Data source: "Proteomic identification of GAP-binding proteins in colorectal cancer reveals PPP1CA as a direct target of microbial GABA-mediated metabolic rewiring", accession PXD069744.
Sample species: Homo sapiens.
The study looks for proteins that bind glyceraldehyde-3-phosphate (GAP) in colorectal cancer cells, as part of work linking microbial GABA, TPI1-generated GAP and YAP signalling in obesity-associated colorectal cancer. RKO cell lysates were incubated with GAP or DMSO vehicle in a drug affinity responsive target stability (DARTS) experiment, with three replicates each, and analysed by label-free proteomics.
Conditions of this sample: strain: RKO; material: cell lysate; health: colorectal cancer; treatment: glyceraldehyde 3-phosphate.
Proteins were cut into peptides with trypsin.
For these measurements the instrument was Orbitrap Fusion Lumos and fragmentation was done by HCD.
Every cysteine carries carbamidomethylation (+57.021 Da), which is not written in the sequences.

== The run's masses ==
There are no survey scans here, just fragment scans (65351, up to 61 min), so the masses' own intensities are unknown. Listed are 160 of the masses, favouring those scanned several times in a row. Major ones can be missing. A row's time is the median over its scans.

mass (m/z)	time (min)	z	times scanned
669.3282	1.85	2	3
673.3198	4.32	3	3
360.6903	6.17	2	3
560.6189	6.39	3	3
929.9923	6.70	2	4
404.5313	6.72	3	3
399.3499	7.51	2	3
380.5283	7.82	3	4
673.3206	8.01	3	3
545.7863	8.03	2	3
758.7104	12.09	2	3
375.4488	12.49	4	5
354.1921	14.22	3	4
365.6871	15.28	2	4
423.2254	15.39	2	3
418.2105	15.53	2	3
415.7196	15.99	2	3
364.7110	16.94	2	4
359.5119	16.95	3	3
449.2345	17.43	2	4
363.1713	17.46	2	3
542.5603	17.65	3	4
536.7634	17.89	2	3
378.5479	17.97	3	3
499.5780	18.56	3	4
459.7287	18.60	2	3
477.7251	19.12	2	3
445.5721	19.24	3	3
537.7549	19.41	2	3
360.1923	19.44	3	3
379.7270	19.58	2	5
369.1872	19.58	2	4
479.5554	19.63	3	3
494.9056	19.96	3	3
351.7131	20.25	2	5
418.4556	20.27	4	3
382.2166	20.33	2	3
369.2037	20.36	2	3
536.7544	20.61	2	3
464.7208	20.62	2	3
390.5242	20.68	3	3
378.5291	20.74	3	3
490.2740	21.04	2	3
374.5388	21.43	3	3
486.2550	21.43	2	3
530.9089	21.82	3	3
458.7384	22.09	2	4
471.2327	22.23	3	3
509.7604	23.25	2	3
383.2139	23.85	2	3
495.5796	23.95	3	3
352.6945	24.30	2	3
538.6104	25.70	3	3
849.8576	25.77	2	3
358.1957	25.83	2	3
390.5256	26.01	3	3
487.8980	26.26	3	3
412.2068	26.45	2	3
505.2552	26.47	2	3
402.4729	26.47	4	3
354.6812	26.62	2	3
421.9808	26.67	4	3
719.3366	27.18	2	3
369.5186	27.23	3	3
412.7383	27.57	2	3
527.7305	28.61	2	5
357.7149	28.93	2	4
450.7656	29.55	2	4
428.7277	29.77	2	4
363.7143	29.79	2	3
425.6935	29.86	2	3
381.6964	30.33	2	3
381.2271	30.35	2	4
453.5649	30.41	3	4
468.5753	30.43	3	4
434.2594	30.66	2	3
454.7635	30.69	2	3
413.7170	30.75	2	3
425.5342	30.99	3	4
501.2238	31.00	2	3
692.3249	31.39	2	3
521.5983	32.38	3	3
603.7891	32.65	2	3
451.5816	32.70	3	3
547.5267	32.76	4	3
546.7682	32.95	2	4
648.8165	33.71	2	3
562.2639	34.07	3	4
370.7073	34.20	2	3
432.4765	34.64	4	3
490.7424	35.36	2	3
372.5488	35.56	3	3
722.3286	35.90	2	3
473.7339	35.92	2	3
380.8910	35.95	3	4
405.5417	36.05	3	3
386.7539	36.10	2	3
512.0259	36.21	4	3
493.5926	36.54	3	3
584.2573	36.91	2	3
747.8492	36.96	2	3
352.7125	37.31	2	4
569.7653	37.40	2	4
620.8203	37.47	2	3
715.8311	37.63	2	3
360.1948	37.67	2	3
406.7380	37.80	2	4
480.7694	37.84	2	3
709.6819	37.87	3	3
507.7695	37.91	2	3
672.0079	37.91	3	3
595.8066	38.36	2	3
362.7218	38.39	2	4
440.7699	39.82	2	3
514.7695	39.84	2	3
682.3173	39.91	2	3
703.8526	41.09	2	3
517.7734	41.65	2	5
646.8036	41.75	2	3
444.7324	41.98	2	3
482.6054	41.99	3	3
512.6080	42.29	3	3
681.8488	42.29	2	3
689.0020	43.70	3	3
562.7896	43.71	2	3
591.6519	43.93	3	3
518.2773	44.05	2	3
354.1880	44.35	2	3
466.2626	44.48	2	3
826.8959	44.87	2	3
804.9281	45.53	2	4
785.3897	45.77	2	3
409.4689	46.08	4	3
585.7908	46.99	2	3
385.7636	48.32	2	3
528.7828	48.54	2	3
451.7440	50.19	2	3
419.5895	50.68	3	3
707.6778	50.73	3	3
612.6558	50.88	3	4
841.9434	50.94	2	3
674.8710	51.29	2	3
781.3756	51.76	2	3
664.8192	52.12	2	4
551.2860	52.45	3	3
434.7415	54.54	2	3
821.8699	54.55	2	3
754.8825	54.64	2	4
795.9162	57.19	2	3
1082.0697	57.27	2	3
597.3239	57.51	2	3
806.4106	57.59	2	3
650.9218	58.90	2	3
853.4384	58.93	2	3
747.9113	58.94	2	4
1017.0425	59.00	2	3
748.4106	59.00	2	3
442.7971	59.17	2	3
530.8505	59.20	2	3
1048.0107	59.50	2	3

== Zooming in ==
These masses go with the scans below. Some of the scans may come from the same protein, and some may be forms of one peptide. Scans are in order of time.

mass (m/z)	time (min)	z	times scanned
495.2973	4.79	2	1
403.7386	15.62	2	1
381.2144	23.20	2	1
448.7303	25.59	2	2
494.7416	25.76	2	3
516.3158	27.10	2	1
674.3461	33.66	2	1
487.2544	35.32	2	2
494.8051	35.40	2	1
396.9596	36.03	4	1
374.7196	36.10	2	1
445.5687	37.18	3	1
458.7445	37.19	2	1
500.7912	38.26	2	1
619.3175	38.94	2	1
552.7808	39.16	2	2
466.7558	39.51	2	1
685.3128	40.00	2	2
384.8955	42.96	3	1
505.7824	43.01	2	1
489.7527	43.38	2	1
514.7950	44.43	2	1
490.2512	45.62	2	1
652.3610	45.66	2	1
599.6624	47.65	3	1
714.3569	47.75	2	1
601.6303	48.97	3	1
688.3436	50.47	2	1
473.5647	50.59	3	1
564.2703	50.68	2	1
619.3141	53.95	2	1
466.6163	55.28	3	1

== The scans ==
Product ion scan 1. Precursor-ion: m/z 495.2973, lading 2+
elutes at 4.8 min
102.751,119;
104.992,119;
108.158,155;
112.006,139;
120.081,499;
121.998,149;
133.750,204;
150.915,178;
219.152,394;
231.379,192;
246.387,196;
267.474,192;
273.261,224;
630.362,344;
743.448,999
Fragment ions: none
Ranked matches: no confident match

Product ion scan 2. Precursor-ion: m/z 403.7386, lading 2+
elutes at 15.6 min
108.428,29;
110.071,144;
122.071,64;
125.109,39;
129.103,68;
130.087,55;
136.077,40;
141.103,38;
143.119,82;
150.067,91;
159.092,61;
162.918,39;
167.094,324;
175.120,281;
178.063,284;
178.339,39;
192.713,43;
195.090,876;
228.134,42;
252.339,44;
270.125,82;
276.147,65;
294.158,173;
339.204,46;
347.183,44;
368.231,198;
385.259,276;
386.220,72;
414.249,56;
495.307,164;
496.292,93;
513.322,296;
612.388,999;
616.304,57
Fragment ions:
110.071 immonium H
167.094 a2
175.120 y1
195.090 b2
228.134 internal VQ
276.147 b3-H2O
294.158 b3
339.204 internal QPI
368.231 y3-NH3
385.259 y3
495.307 y4-H2O
496.292 y4-NH3
513.322 y4
612.388 y5
Ranked matches:
  GHVQPIR (95%)
Protein: Putative ribosomal protein eS26-like (RPS26P11, Q5JNZ5) (or a close relative)

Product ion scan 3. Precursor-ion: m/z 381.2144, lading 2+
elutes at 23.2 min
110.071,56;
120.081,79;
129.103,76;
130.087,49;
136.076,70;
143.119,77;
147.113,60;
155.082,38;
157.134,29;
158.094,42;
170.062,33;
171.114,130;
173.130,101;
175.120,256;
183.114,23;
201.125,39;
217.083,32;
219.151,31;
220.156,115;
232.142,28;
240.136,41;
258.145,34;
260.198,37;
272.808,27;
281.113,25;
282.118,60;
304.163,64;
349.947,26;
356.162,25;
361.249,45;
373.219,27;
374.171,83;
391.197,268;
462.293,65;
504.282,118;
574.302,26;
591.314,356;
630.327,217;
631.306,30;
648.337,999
Fragment ions:
143.119 a2
158.094 y1-NH3
171.114 b2
173.130 internal SL-CO
175.120 y1
183.114 internal SL-H2O
201.125 internal SL
217.083 internal SE
240.136 b3-H2O
258.145 b3
304.163 y2
374.171 y3-NH3
391.197 y3
504.282 y4
591.314 y5
630.327 y6-H2O
631.306 y6-NH3
648.337 y6
Ranked matches:
  LGSLSER (99%)
Protein: Perilipin-3 (PLIN3, O60664)

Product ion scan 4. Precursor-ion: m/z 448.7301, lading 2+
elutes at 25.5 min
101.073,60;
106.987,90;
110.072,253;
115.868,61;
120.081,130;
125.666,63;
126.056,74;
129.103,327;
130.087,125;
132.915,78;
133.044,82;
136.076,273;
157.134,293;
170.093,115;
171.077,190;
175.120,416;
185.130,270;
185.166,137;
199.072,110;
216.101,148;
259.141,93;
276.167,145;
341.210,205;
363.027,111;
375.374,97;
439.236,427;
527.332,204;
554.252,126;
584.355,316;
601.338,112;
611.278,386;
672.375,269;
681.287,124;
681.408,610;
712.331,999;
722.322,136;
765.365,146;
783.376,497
Fragment ions:
136.076 immonium Y
157.134 a2
175.120 y1
185.130 b2
259.141 y2-NH3
276.167 y2
439.236 y3
554.252 y4
611.278 y5
712.331 y6
722.322 b7
765.365 y7-H2O
783.376 y7
Ranked matches:
  LATGDYTR (99%)
Protein: Uridine 5'-monophosphate synthase (UMPS, P11172)

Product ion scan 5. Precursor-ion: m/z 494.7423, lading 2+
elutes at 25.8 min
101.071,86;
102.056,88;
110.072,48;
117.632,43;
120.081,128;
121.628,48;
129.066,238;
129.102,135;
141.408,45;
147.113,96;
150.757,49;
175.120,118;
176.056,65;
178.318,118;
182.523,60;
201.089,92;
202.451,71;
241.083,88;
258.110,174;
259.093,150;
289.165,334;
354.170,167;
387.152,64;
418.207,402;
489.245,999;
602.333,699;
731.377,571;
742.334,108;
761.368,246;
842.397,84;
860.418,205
Fragment ions:
101.071 a2
102.056 immonium E
129.066 b2
175.120 y1
201.089 internal AE
241.083 internal EQ[Deamidated]-H2O
258.110 b3
259.093 internal EQ[Deamidated]
289.165 y3
387.152 b4
418.207 y4
489.245 y5
602.333 y6
731.377 y7
842.397 y8-H2O
860.418 y8
Ranked matches:
  GAEQ[Deamidated]LAEGGR (99%)
Protein: RNA cytosine C(5)-methyltransferase NSUN2 (NSUN2, Q08J23)

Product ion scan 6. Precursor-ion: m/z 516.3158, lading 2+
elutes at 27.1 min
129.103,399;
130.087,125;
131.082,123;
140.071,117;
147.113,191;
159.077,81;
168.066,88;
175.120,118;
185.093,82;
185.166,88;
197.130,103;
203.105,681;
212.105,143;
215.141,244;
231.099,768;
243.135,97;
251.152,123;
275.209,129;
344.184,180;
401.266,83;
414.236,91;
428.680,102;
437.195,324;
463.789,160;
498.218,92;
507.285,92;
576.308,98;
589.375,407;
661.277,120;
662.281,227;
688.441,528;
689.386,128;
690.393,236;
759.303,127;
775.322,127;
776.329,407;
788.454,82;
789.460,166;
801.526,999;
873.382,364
Fragment ions:
129.103 y1-H2O
130.087 y1-NH3
147.113 y1
203.105 a2
215.141 internal Q[Deamidated]L-CO
231.099 b2
243.135 internal Q[Deamidated]L
275.209 y2
344.184 b3
401.266 y7 2+
414.236 internal LVSN
589.375 y5
688.441 y6
801.526 y7
Ranked matches:
  TQ[Deamidated]LVSNLKK (98%)
Protein: Aspartate aminotransferase, mitochondrial (GOT2, P00505)

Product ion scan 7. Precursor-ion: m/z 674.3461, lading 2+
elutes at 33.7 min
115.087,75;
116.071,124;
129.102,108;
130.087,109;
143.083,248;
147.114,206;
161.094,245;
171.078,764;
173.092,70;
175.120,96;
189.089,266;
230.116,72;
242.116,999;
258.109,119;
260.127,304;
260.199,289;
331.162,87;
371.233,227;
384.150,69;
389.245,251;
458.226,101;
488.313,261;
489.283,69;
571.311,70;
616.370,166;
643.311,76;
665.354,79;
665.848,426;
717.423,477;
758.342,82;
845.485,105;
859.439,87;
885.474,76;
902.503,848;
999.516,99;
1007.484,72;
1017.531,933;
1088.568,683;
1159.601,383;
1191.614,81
Fragment ions: none
Ranked matches: no confident match

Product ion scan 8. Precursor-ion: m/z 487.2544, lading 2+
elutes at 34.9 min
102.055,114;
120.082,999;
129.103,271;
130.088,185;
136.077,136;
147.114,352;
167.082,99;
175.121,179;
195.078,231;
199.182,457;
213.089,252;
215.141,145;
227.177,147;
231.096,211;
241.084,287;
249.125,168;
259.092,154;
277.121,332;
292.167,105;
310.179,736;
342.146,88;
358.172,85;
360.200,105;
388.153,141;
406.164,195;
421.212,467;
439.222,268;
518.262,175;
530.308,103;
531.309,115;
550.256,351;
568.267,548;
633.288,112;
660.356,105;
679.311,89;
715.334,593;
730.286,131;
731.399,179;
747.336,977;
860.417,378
Fragment ions:
175.121 y1
199.182 a2
227.177 b2
439.222 b4-NH3
518.262 y4
633.288 y5
747.336 y6
860.417 y7
Ranked matches:
  ILNDVQ[Deamidated]DR (95%)
Protein: Spliceosome RNA helicase DDX39B (DDX39B, Q13838) (or a close relative)

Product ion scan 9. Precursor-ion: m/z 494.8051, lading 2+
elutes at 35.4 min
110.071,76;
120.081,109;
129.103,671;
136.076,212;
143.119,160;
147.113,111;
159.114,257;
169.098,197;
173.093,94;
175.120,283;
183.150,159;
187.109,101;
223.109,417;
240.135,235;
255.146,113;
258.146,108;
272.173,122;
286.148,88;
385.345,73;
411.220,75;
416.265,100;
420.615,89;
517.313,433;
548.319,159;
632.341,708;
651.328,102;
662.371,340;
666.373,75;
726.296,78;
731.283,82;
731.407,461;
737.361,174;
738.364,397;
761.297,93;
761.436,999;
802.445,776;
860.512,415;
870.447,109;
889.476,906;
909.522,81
Fragment ions:
136.076 immonium Y
175.120 y1
255.146 y2-NH3
272.173 y2
548.319 y4
662.371 y5
761.436 y6
860.512 y7
Ranked matches:
  KVVNYLPR (99%)
Protein: Lipopolysaccharide-responsive and beige-like anchor protein (LRBA, P50851)

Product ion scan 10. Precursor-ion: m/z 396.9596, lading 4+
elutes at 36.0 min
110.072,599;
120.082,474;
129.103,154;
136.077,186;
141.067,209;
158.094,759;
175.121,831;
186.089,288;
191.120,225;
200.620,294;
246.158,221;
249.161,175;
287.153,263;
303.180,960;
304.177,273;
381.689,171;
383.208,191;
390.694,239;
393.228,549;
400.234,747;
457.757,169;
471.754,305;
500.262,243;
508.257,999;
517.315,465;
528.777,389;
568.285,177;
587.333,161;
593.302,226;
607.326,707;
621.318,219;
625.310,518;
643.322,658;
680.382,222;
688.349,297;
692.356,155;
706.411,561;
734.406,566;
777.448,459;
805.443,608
Fragment ions:
110.072 immonium H
120.082 immonium F
136.077 immonium Y
158.094 y1-NH3
175.121 y1
191.120 a2
200.620 y4 2+
246.158 y2
303.180 y3
304.177 internal FR
381.689 y8-H2O 2+
383.208 y4-NH3
390.694 y8 2+
400.234 y4
471.754 b8 2+
500.262 b9 2+
528.777 b10 2+
568.285 y6-H2O
593.302 b11 2+
625.310 y7-H2O
643.322 y7
692.356 b6
777.448 a7
805.443 b7
Ranked matches:
  AFRPYGLHGGEPGAR (99%)
Protein: 5-oxoprolinase (OPLAH, O14841)

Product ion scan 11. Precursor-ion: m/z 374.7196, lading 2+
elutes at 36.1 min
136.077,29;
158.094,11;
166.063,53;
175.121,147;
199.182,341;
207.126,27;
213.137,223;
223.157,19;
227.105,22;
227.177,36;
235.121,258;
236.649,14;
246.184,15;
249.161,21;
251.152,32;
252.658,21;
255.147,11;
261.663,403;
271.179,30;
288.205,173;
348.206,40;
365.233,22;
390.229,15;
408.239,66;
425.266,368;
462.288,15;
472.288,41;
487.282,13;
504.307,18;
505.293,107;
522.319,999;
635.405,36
Fragment ions: none
Ranked matches: unidentified

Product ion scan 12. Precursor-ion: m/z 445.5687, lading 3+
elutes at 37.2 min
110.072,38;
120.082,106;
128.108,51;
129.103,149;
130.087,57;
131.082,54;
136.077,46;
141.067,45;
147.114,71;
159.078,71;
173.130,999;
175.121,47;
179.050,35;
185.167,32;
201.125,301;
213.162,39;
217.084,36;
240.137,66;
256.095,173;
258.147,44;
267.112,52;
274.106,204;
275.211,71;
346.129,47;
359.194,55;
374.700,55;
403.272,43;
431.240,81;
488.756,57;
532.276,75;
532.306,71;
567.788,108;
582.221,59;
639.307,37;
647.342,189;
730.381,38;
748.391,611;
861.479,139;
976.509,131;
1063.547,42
Fragment ions:
129.103 y1-H2O
130.087 y1-NH3
131.082 internal AS-CO
141.067 internal AS-H2O
147.114 y1
159.078 internal AS
173.130 a2
201.125 b2
217.084 internal TD
256.095 internal ASD-H2O
258.147 y4-NH3 2+
274.106 internal ASD
275.211 y2
346.129 internal TDE
359.194 b4
374.700 y6 2+
403.272 y3
431.240 y7 2+
488.756 y8 2+
532.276 y9 2+
532.306 y4
567.788 y10 2+
647.342 y5
730.381 y6-H2O
748.391 y6
861.479 y7
976.509 y8
1063.547 y9
Ranked matches:
  SLASDITDEQKK (99%)
Protein: Ribosyldihydronicotinamide dehydrogenase [quinone] (NQO2, P16083)

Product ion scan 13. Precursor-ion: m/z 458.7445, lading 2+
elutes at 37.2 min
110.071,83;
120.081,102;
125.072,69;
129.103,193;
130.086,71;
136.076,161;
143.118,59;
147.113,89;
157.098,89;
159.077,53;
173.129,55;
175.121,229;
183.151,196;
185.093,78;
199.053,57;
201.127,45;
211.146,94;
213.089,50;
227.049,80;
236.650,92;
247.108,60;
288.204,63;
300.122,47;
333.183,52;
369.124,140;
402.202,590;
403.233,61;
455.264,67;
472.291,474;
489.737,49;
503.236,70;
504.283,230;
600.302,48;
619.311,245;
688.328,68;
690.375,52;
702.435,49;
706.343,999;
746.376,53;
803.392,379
Fragment ions:
157.098 internal PS-CO
175.121 y1
183.151 a2
185.093 internal PS
211.146 b2
300.122 internal PSN[Deamidated]
402.202 y7 2+
403.233 y3
504.283 y4
619.311 y5
688.328 y6-H2O
706.343 y6
803.392 y7
Ranked matches:
  LPSN[Deamidated]TLDR (99%)
Protein: DNA-dependent protein kinase catalytic subunit (PRKDC, P78527)

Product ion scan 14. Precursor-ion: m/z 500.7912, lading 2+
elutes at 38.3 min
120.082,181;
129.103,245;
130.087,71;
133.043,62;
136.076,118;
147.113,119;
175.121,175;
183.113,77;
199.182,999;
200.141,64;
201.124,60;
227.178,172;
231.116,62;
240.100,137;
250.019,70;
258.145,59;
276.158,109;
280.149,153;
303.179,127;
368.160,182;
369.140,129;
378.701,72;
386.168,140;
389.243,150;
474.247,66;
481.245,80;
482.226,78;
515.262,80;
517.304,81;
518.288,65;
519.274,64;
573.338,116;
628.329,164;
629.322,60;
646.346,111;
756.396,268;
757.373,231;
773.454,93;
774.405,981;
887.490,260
Fragment ions:
129.103 y1-H2O
130.087 y1-NH3
147.113 y1
199.182 a2
227.178 b2
258.145 y2-H2O
276.158 y2
378.701 y6-H2O 2+
386.168 internal QQQ[Deamidated]
389.243 y3
518.288 y4
628.329 y5-H2O
629.322 y5-NH3
646.346 y5
756.396 y6-H2O
757.373 y6-NH3
774.405 y6
887.490 y7
Ranked matches:
  LIQQQ[Deamidated]LEK (80%)
  LIQQ[Deamidated]QLEK (20%)
These differ only in where the modification sits.
Protein: Signal recognition particle receptor subunit beta (SRPRB, Q9Y5M8)

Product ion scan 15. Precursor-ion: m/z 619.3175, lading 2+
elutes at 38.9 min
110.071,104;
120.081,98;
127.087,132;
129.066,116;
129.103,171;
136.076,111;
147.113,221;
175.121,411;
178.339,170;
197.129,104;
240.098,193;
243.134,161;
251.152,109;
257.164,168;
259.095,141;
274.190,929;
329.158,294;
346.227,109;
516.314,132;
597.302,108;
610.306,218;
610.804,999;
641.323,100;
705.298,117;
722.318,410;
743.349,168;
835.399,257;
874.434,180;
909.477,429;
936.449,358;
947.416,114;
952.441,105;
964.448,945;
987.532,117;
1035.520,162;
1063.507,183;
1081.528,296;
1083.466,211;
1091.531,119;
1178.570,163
Fragment ions:
136.076 immonium Y
175.121 y1
243.134 internal EL
257.164 y2-NH3
274.190 y2
329.158 b3
516.314 y4
610.306 p-H2O 2+
610.804 p-NH3 2+
705.298 b6-NH3
722.318 b6
835.399 b7
909.477 y7
936.449 a8
947.416 b8-NH3
964.448 b8
1035.520 a9
1063.507 b9
1081.528 y9
Ranked matches:
  RGDTYELQ[Deamidated]VR (99%)
Protein: Dolichyl-diphosphooligosaccharide--protein glycosyltransferase subunit MAGT1 (MAGT1, Q9H0U3)

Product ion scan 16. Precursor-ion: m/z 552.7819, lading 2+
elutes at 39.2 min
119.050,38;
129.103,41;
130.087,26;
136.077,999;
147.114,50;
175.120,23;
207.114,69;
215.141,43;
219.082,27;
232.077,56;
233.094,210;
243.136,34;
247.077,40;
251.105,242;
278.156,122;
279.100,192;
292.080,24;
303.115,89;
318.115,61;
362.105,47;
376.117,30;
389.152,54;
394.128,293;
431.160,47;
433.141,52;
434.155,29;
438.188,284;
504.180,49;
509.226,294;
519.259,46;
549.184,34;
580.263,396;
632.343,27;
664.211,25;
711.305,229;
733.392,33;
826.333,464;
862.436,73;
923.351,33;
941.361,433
Fragment ions:
175.120 y1
215.141 a2
243.136 b2
519.259 y5
632.343 y6
733.392 y7
862.436 y8
Ranked matches:
  LQ[Deamidated]ETLSAADR (60%)
Protein: DNA-dependent protein kinase catalytic subunit (PRKDC, P78527), if the peptide is right

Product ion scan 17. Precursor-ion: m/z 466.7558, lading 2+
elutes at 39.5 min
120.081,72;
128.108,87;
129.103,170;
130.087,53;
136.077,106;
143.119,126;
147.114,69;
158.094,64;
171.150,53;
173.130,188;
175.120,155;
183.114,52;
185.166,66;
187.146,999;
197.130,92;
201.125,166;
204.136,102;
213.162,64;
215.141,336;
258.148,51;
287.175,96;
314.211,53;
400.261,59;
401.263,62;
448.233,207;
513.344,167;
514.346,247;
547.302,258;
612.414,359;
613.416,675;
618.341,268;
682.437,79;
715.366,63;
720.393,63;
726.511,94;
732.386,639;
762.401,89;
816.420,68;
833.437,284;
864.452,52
Fragment ions:
158.094 y1-NH3
173.130 a2
175.120 y1
183.114 b2-H2O
201.125 b2
258.148 internal AVS
287.175 a3
448.233 y3
547.302 y4
618.341 y5
732.386 y6
833.437 y7
Ranked matches:
  VTNAVSWR (99%)
Protein: AP-1 complex subunit mu-1 (AP1M1, Q9BXS5) (or a close relative)

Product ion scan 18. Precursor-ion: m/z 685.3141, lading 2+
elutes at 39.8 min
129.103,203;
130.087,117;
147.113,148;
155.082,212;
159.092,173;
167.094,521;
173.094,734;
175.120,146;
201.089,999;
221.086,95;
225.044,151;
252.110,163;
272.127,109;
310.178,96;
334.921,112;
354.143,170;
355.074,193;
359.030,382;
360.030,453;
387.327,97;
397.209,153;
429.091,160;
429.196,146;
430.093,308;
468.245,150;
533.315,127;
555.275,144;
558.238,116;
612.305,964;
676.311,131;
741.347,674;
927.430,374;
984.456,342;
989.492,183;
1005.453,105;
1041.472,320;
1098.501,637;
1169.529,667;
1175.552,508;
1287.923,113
Fragment ions:
129.103 y1-H2O
130.087 y1-NH3
147.113 y1
159.092 immonium W
173.094 a2
201.089 b2
272.127 b3
310.178 y2
397.209 y3
468.245 y4
555.275 y5
612.305 y6
676.311 p-H2O 2+
741.347 y7
927.430 y8
984.456 y9
1041.472 y10
1098.501 y11
1169.529 y12
Ranked matches:
  AEAGGGWEGSASYK (99%)
Protein: WW domain-binding protein 2 (WBP2, Q969T9)

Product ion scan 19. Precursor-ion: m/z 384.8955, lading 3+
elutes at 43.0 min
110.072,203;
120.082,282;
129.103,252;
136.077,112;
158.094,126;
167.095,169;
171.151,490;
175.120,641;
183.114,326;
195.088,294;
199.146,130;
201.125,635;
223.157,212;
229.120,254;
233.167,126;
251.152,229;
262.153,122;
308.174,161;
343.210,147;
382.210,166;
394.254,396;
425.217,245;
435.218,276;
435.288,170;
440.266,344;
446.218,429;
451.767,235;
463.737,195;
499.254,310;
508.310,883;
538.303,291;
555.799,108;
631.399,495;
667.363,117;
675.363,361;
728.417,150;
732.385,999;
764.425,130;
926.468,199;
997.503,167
Fragment ions:
110.072 immonium H
120.082 immonium F
158.094 y1-NH3
175.120 y1
223.157 a2
251.152 b2
394.254 y6 2+
451.767 y7 2+
508.310 y8 2+
631.399 y5
Ranked matches:
  HLDRPVFLR (99%)
Protein: Parafibromin (CDC73, Q6P1J9)

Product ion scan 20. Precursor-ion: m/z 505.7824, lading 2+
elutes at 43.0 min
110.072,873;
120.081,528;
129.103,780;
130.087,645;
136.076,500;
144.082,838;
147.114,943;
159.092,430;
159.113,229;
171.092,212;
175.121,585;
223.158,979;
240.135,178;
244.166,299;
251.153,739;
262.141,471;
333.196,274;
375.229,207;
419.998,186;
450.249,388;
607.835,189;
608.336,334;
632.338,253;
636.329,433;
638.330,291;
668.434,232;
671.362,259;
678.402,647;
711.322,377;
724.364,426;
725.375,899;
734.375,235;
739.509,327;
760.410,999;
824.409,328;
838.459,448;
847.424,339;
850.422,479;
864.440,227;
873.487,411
Fragment ions:
110.072 immonium H
129.103 y1-H2O
130.087 y1-NH3
147.114 y1
159.092 immonium W
223.158 a2
251.153 b2
262.141 y2
375.229 y3
450.249 b5
608.336 a6
632.338 y5
636.329 b6
760.410 y7
864.440 b8
873.487 y8
Ranked matches:
  HLGAAWIDK (90%)
Protein: Integrator complex subunit 11 (INTS11, Q5TA45)

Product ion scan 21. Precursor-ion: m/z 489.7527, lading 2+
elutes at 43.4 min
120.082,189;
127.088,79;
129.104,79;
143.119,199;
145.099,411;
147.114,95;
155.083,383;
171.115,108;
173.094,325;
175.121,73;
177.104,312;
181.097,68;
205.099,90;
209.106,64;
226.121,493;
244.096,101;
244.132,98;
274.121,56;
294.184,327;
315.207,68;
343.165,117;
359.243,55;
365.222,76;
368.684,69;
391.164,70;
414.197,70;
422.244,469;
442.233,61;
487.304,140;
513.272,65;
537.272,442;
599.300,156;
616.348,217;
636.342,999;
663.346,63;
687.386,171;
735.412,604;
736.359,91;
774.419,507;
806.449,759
Fragment ions:
120.082 immonium F
175.121 y1
177.104 a2
205.099 b2
274.121 b3-H2O
359.243 y3
442.233 internal AEQI
487.304 y4
616.348 y5
687.386 y6
774.419 y7
Ranked matches:
  GFSAEQIAR (90%)
Protein: Dolichyl-diphosphooligosaccharide--protein glycosyltransferase subunit MAGT1 (MAGT1, Q9H0U3)

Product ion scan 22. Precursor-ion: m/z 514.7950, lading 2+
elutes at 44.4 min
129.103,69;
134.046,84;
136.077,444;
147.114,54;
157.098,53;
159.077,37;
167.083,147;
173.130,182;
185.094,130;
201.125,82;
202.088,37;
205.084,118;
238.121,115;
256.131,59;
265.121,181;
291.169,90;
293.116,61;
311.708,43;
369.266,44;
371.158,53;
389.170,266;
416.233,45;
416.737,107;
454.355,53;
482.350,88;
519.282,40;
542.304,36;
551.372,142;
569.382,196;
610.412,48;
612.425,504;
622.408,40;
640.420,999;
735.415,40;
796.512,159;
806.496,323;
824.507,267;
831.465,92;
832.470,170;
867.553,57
Fragment ions:
134.046 y1
157.098 internal PS-CO
159.077 internal SA
167.083 internal PS-H2O
173.130 internal IS-CO
185.094 internal PS
201.125 internal IS
205.084 y2
238.121 internal SAP-H2O
256.131 internal SAP
311.708 b6-H2O 2+
369.266 b3
371.158 y4-H2O
389.170 y4
454.355 a4
482.350 b4
551.372 b5-H2O
569.382 b5
612.425 a6
622.408 b6-H2O
640.420 b6
796.512 a8
806.496 b8-H2O
824.507 b8
Ranked matches:
  RVIISAPSAD (99%)
Protein: Glyceraldehyde-3-phosphate dehydrogenase (GAPDH, P04406)

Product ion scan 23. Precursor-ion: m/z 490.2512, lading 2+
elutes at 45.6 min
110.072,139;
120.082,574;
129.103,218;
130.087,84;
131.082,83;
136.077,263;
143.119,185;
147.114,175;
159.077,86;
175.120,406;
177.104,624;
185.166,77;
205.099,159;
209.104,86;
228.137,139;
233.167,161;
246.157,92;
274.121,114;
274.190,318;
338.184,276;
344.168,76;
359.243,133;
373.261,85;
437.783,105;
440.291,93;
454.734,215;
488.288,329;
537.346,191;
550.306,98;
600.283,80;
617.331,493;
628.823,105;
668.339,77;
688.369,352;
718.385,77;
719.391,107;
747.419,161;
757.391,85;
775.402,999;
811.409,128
Against scan 21, the neutral mass is about 1.00 Da heavier. Recurring here: that scan's b2, y1 and y3. Shifted by that mass: scan 21's y5 to 617.331, y6 to 688.369, y7 to 775.402.
Fragment ions:
120.082 immonium F
131.082 internal SA-CO
159.077 internal SA
175.120 y1
177.104 a2
205.099 b2
246.157 y2
274.121 b3-H2O
359.243 y3
488.288 y4
617.331 y5
688.369 y6
757.391 y7-H2O
775.402 y7
Ranked matches:
  GFSAEQ[Deamidated]IAR (99%)
Protein: Dolichyl-diphosphooligosaccharide--protein glycosyltransferase subunit MAGT1 (MAGT1, Q9H0U3)

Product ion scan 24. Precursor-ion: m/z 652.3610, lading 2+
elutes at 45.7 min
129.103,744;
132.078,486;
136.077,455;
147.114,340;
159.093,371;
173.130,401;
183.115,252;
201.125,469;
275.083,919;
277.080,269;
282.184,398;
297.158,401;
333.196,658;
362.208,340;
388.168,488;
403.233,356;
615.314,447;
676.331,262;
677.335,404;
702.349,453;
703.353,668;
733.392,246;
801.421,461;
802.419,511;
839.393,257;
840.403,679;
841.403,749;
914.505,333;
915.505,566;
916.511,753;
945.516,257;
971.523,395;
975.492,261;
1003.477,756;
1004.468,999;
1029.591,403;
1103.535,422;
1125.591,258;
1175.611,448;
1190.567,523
Fragment ions:
129.103 y1-H2O
147.114 y1
159.093 immonium W
333.196 y2
733.392 y6
971.523 b9
975.492 y8
1175.611 y10
Ranked matches:
  KSLNQSLAEWK (90%)
Protein: Sodium/potassium-transporting ATPase subunit beta-3 (ATP1B3, P54709)

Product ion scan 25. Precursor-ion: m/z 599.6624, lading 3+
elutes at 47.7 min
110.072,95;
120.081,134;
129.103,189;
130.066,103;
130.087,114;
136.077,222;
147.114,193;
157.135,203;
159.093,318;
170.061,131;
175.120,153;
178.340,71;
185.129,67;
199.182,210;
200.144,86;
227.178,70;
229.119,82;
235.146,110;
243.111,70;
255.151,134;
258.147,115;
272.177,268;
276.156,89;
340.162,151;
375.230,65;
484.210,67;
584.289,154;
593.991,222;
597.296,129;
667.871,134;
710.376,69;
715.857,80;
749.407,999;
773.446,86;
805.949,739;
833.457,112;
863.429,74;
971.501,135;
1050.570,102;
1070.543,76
Fragment ions:
110.072 immonium H
136.077 immonium Y
159.093 immonium W
175.120 y1
199.182 internal LL-CO
227.178 internal LL
272.177 a2
593.991 p-NH3 3+
667.871 y11 2+
749.407 y12 2+
805.949 y13 2+
1050.570 y9
Ranked matches:
  WLYQRPQ[Deamidated]ASHQLLR (45%)
  WLYQRPQASHQ[Deamidated]LLR (35%)
These differ only in where the modification sits.
Protein: Uroporphyrinogen decarboxylase (UROD, P06132), if the peptide is right

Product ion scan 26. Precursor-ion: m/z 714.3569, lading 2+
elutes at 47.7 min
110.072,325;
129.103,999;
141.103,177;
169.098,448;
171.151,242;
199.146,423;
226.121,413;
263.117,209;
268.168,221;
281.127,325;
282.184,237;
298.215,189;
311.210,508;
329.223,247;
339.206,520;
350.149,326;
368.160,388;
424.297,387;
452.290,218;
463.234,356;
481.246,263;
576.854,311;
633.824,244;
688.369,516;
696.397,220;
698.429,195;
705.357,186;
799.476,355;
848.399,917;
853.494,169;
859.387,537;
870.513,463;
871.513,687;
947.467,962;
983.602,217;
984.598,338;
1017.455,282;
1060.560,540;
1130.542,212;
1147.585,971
Fragment ions:
110.072 immonium H
263.117 b2-H2O
281.127 b2
350.149 b3-H2O
368.160 b3
463.234 b4-H2O
481.246 b4
633.824 y11-H2O 2+
688.369 y6
705.357 p-H2O 2+
848.399 y7
947.467 y8
1060.560 y9
1147.585 y10
Ranked matches:
  [Acetyl]-THSLVCPETVSR (90%)
Protein: Nuclear receptor 2C2-associated protein (NR2C2AP, Q86WQ0)

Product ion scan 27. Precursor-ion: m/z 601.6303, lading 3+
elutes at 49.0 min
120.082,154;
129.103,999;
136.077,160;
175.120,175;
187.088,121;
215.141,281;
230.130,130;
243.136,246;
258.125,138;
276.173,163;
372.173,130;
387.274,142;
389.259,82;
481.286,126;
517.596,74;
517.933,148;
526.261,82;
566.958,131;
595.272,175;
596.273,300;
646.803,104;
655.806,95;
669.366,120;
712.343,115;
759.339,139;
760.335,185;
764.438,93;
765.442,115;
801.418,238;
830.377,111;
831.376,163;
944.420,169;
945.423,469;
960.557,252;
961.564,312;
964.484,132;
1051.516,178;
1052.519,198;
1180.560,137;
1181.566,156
Fragment ions: none
Ranked matches: no confident match

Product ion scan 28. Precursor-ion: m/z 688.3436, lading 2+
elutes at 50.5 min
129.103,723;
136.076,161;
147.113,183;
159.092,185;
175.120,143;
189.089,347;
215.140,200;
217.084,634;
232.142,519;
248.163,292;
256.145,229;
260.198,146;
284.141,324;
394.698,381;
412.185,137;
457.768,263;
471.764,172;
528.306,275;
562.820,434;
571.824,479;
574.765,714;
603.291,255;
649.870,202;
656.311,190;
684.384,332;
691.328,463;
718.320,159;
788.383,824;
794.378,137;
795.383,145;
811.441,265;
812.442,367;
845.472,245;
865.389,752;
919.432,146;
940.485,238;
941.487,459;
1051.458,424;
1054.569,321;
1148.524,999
Fragment ions:
159.092 immonium W
175.120 y1
232.142 y2
574.765 y9 2+
603.291 y5
718.320 y6
865.389 y7
1148.524 y9
Ranked matches:
  KVPWFDQQN[Deamidated]GR (90%)
  KVPWFDQ[Deamidated]QNGR (5%)
These differ only in where the modification sits.
Protein: Histone H1.10 (H1-10, Q92522)

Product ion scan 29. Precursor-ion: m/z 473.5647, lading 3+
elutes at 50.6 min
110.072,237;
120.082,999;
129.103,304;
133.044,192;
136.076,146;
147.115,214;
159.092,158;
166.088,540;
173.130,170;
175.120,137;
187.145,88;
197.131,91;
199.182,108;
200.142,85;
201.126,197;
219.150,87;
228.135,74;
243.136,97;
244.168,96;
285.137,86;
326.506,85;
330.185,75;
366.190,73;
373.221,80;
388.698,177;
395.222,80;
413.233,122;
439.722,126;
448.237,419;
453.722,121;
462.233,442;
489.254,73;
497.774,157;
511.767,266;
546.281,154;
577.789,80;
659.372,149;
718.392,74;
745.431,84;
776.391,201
Fragment ions:
110.072 immonium H
120.082 immonium F
133.044 immonium C(cam)
166.088 y1
285.137 internal FH
388.698 b6 2+
395.222 b3-H2O
413.233 b3
453.722 b7-NH3 2+
462.233 b7 2+
511.767 b8 2+
776.391 b6
Ranked matches:
  KFHPEHFVCAF (99%)
Protein: Paxillin (PXN, P49023) (or a close relative)

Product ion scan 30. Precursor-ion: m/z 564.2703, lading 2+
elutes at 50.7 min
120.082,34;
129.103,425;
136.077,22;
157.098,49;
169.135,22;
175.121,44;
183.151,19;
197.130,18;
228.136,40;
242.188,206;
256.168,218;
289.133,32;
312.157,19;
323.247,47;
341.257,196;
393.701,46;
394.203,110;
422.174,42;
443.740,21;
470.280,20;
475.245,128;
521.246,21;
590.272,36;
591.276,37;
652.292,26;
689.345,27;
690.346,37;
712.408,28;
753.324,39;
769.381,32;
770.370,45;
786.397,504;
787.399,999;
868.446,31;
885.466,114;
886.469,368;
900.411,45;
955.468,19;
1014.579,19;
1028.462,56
Fragment ions:
120.082 immonium F
129.103 a2
157.098 b2
228.136 b3
422.174 y3
521.246 y4
652.292 y5
753.324 y6
900.411 y7
1028.462 y9
Ranked matches:
  VGAFTMVCKD (95%)
Protein: Aspartate aminotransferase, mitochondrial (GOT2, P00505)

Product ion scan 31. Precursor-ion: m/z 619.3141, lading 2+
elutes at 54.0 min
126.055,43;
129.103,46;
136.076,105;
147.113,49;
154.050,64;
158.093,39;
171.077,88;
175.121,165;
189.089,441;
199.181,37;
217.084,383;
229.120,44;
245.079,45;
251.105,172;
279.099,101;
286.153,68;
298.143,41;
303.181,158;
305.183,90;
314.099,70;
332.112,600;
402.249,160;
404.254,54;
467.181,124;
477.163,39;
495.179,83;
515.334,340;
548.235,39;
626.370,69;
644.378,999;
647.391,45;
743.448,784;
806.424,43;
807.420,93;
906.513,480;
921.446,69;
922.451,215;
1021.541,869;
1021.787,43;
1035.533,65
Fragment ions:
136.076 immonium Y
158.093 y1-NH3
175.121 y1
189.089 a2
217.084 b2
229.120 internal VE
245.079 internal ED
251.105 internal DY-CO
279.099 internal DY
286.153 y2-NH3
303.181 y2
314.099 b3-H2O
332.112 b3
402.249 y3
467.181 a4
477.163 b4-H2O
495.179 b4
515.334 y4
626.370 y5-H2O
644.378 y5
743.448 y6
906.513 y7
1021.541 y8
Ranked matches:
  SEDYVELVQR (99%)
Protein: Multifunctional procollagen lysine hydroxylase and glycosyltransferase LH3 (PLOD3, O60568)

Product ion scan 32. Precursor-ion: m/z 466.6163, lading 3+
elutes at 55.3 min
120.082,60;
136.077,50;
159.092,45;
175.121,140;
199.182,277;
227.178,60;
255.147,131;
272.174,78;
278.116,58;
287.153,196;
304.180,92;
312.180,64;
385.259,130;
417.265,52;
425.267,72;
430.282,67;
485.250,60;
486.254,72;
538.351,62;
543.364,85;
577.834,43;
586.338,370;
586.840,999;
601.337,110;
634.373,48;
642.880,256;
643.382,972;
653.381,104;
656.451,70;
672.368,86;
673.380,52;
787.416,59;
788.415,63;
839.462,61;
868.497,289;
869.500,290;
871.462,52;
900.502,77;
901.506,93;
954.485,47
Fragment ions:
120.082 immonium F
175.121 y1
199.182 a2
227.178 b2
255.147 y2-NH3
272.174 y2
385.259 y3
417.265 internal LFR
586.338 y10 2+
601.337 y5
634.373 y11-NH3 2+
642.880 y11 2+
672.368 y6
868.497 y8
869.500 y8 iso1
Ranked matches:
  ILFRPVASQ[Deamidated]LPR (98%)
Protein: Prohibitin 1 (PHB1, P35232)

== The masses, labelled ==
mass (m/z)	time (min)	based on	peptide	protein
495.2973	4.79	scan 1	not assigned	-
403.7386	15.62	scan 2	GHVQPIR	RPS26P11 (or a close relative)
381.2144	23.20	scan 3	LGSLSER	PLIN3
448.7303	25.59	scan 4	LATGDYTR	UMPS
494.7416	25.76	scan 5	GAEQ[Deamidated]LAEGGR	NSUN2
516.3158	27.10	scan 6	TQ[Deamidated]LVSNLKK	GOT2
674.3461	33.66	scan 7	not assigned	-
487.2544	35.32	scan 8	ILNDVQ[Deamidated]DR	DDX39B (or a close relative)
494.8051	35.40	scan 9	KVVNYLPR	LRBA
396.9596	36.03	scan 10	AFRPYGLHGGEPGAR	OPLAH
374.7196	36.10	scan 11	not assigned	-
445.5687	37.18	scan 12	SLASDITDEQKK	NQO2
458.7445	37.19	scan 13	LPSN[Deamidated]TLDR	PRKDC
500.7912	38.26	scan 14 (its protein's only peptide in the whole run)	LIQQQ[Deamidated]LEK (site uncertain)	SRPRB (rests on one peptide)
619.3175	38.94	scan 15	RGDTYELQ[Deamidated]VR	MAGT1
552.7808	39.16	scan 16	LQ[Deamidated]ETLSAADR (uncertain)	PRKDC, if the peptide is right
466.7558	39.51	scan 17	VTNAVSWR	AP1M1 (or a close relative)
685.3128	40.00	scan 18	AEAGGGWEGSASYK	WBP2
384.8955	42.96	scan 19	HLDRPVFLR	CDC73
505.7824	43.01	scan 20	HLGAAWIDK	INTS11
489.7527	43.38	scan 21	GFSAEQIAR	MAGT1
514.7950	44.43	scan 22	RVIISAPSAD	GAPDH
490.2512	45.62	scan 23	GFSAEQ[Deamidated]IAR	MAGT1
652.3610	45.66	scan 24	KSLNQSLAEWK	ATP1B3
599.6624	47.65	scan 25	WLYQRPQ[Deamidated]ASHQLLR (only a guess)	UROD, if the peptide is right
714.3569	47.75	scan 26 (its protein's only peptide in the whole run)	[Acetyl]-THSLVCPETVSR	NR2C2AP (rests on one peptide)
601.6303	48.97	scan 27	not assigned	-
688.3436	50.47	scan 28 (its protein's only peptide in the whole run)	KVPWFDQQN[Deamidated]GR (site uncertain)	H1-10 (rests on one peptide)
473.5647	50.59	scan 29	KFHPEHFVCAF	PXN (or a close relative)
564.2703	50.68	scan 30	VGAFTMVCKD	GOT2
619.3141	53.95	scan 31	SEDYVELVQR	PLOD3
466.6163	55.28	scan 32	ILFRPVASQ[Deamidated]LPR	PHB1

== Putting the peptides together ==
- Scans 6 and 30: 2 peptides of Aspartate aminotransferase, mitochondrial (GOT2, P00505). These scans cover residues 288-297 and 356-364 of its 430 residues.
- Scans 15, 21 and 23: 2 peptides of Dolichyl-diphosphooligosaccharide--protein glycosyltransferase subunit MAGT1 (MAGT1, Q9H0U3). These scans cover residues 150-168 of its 335 residues.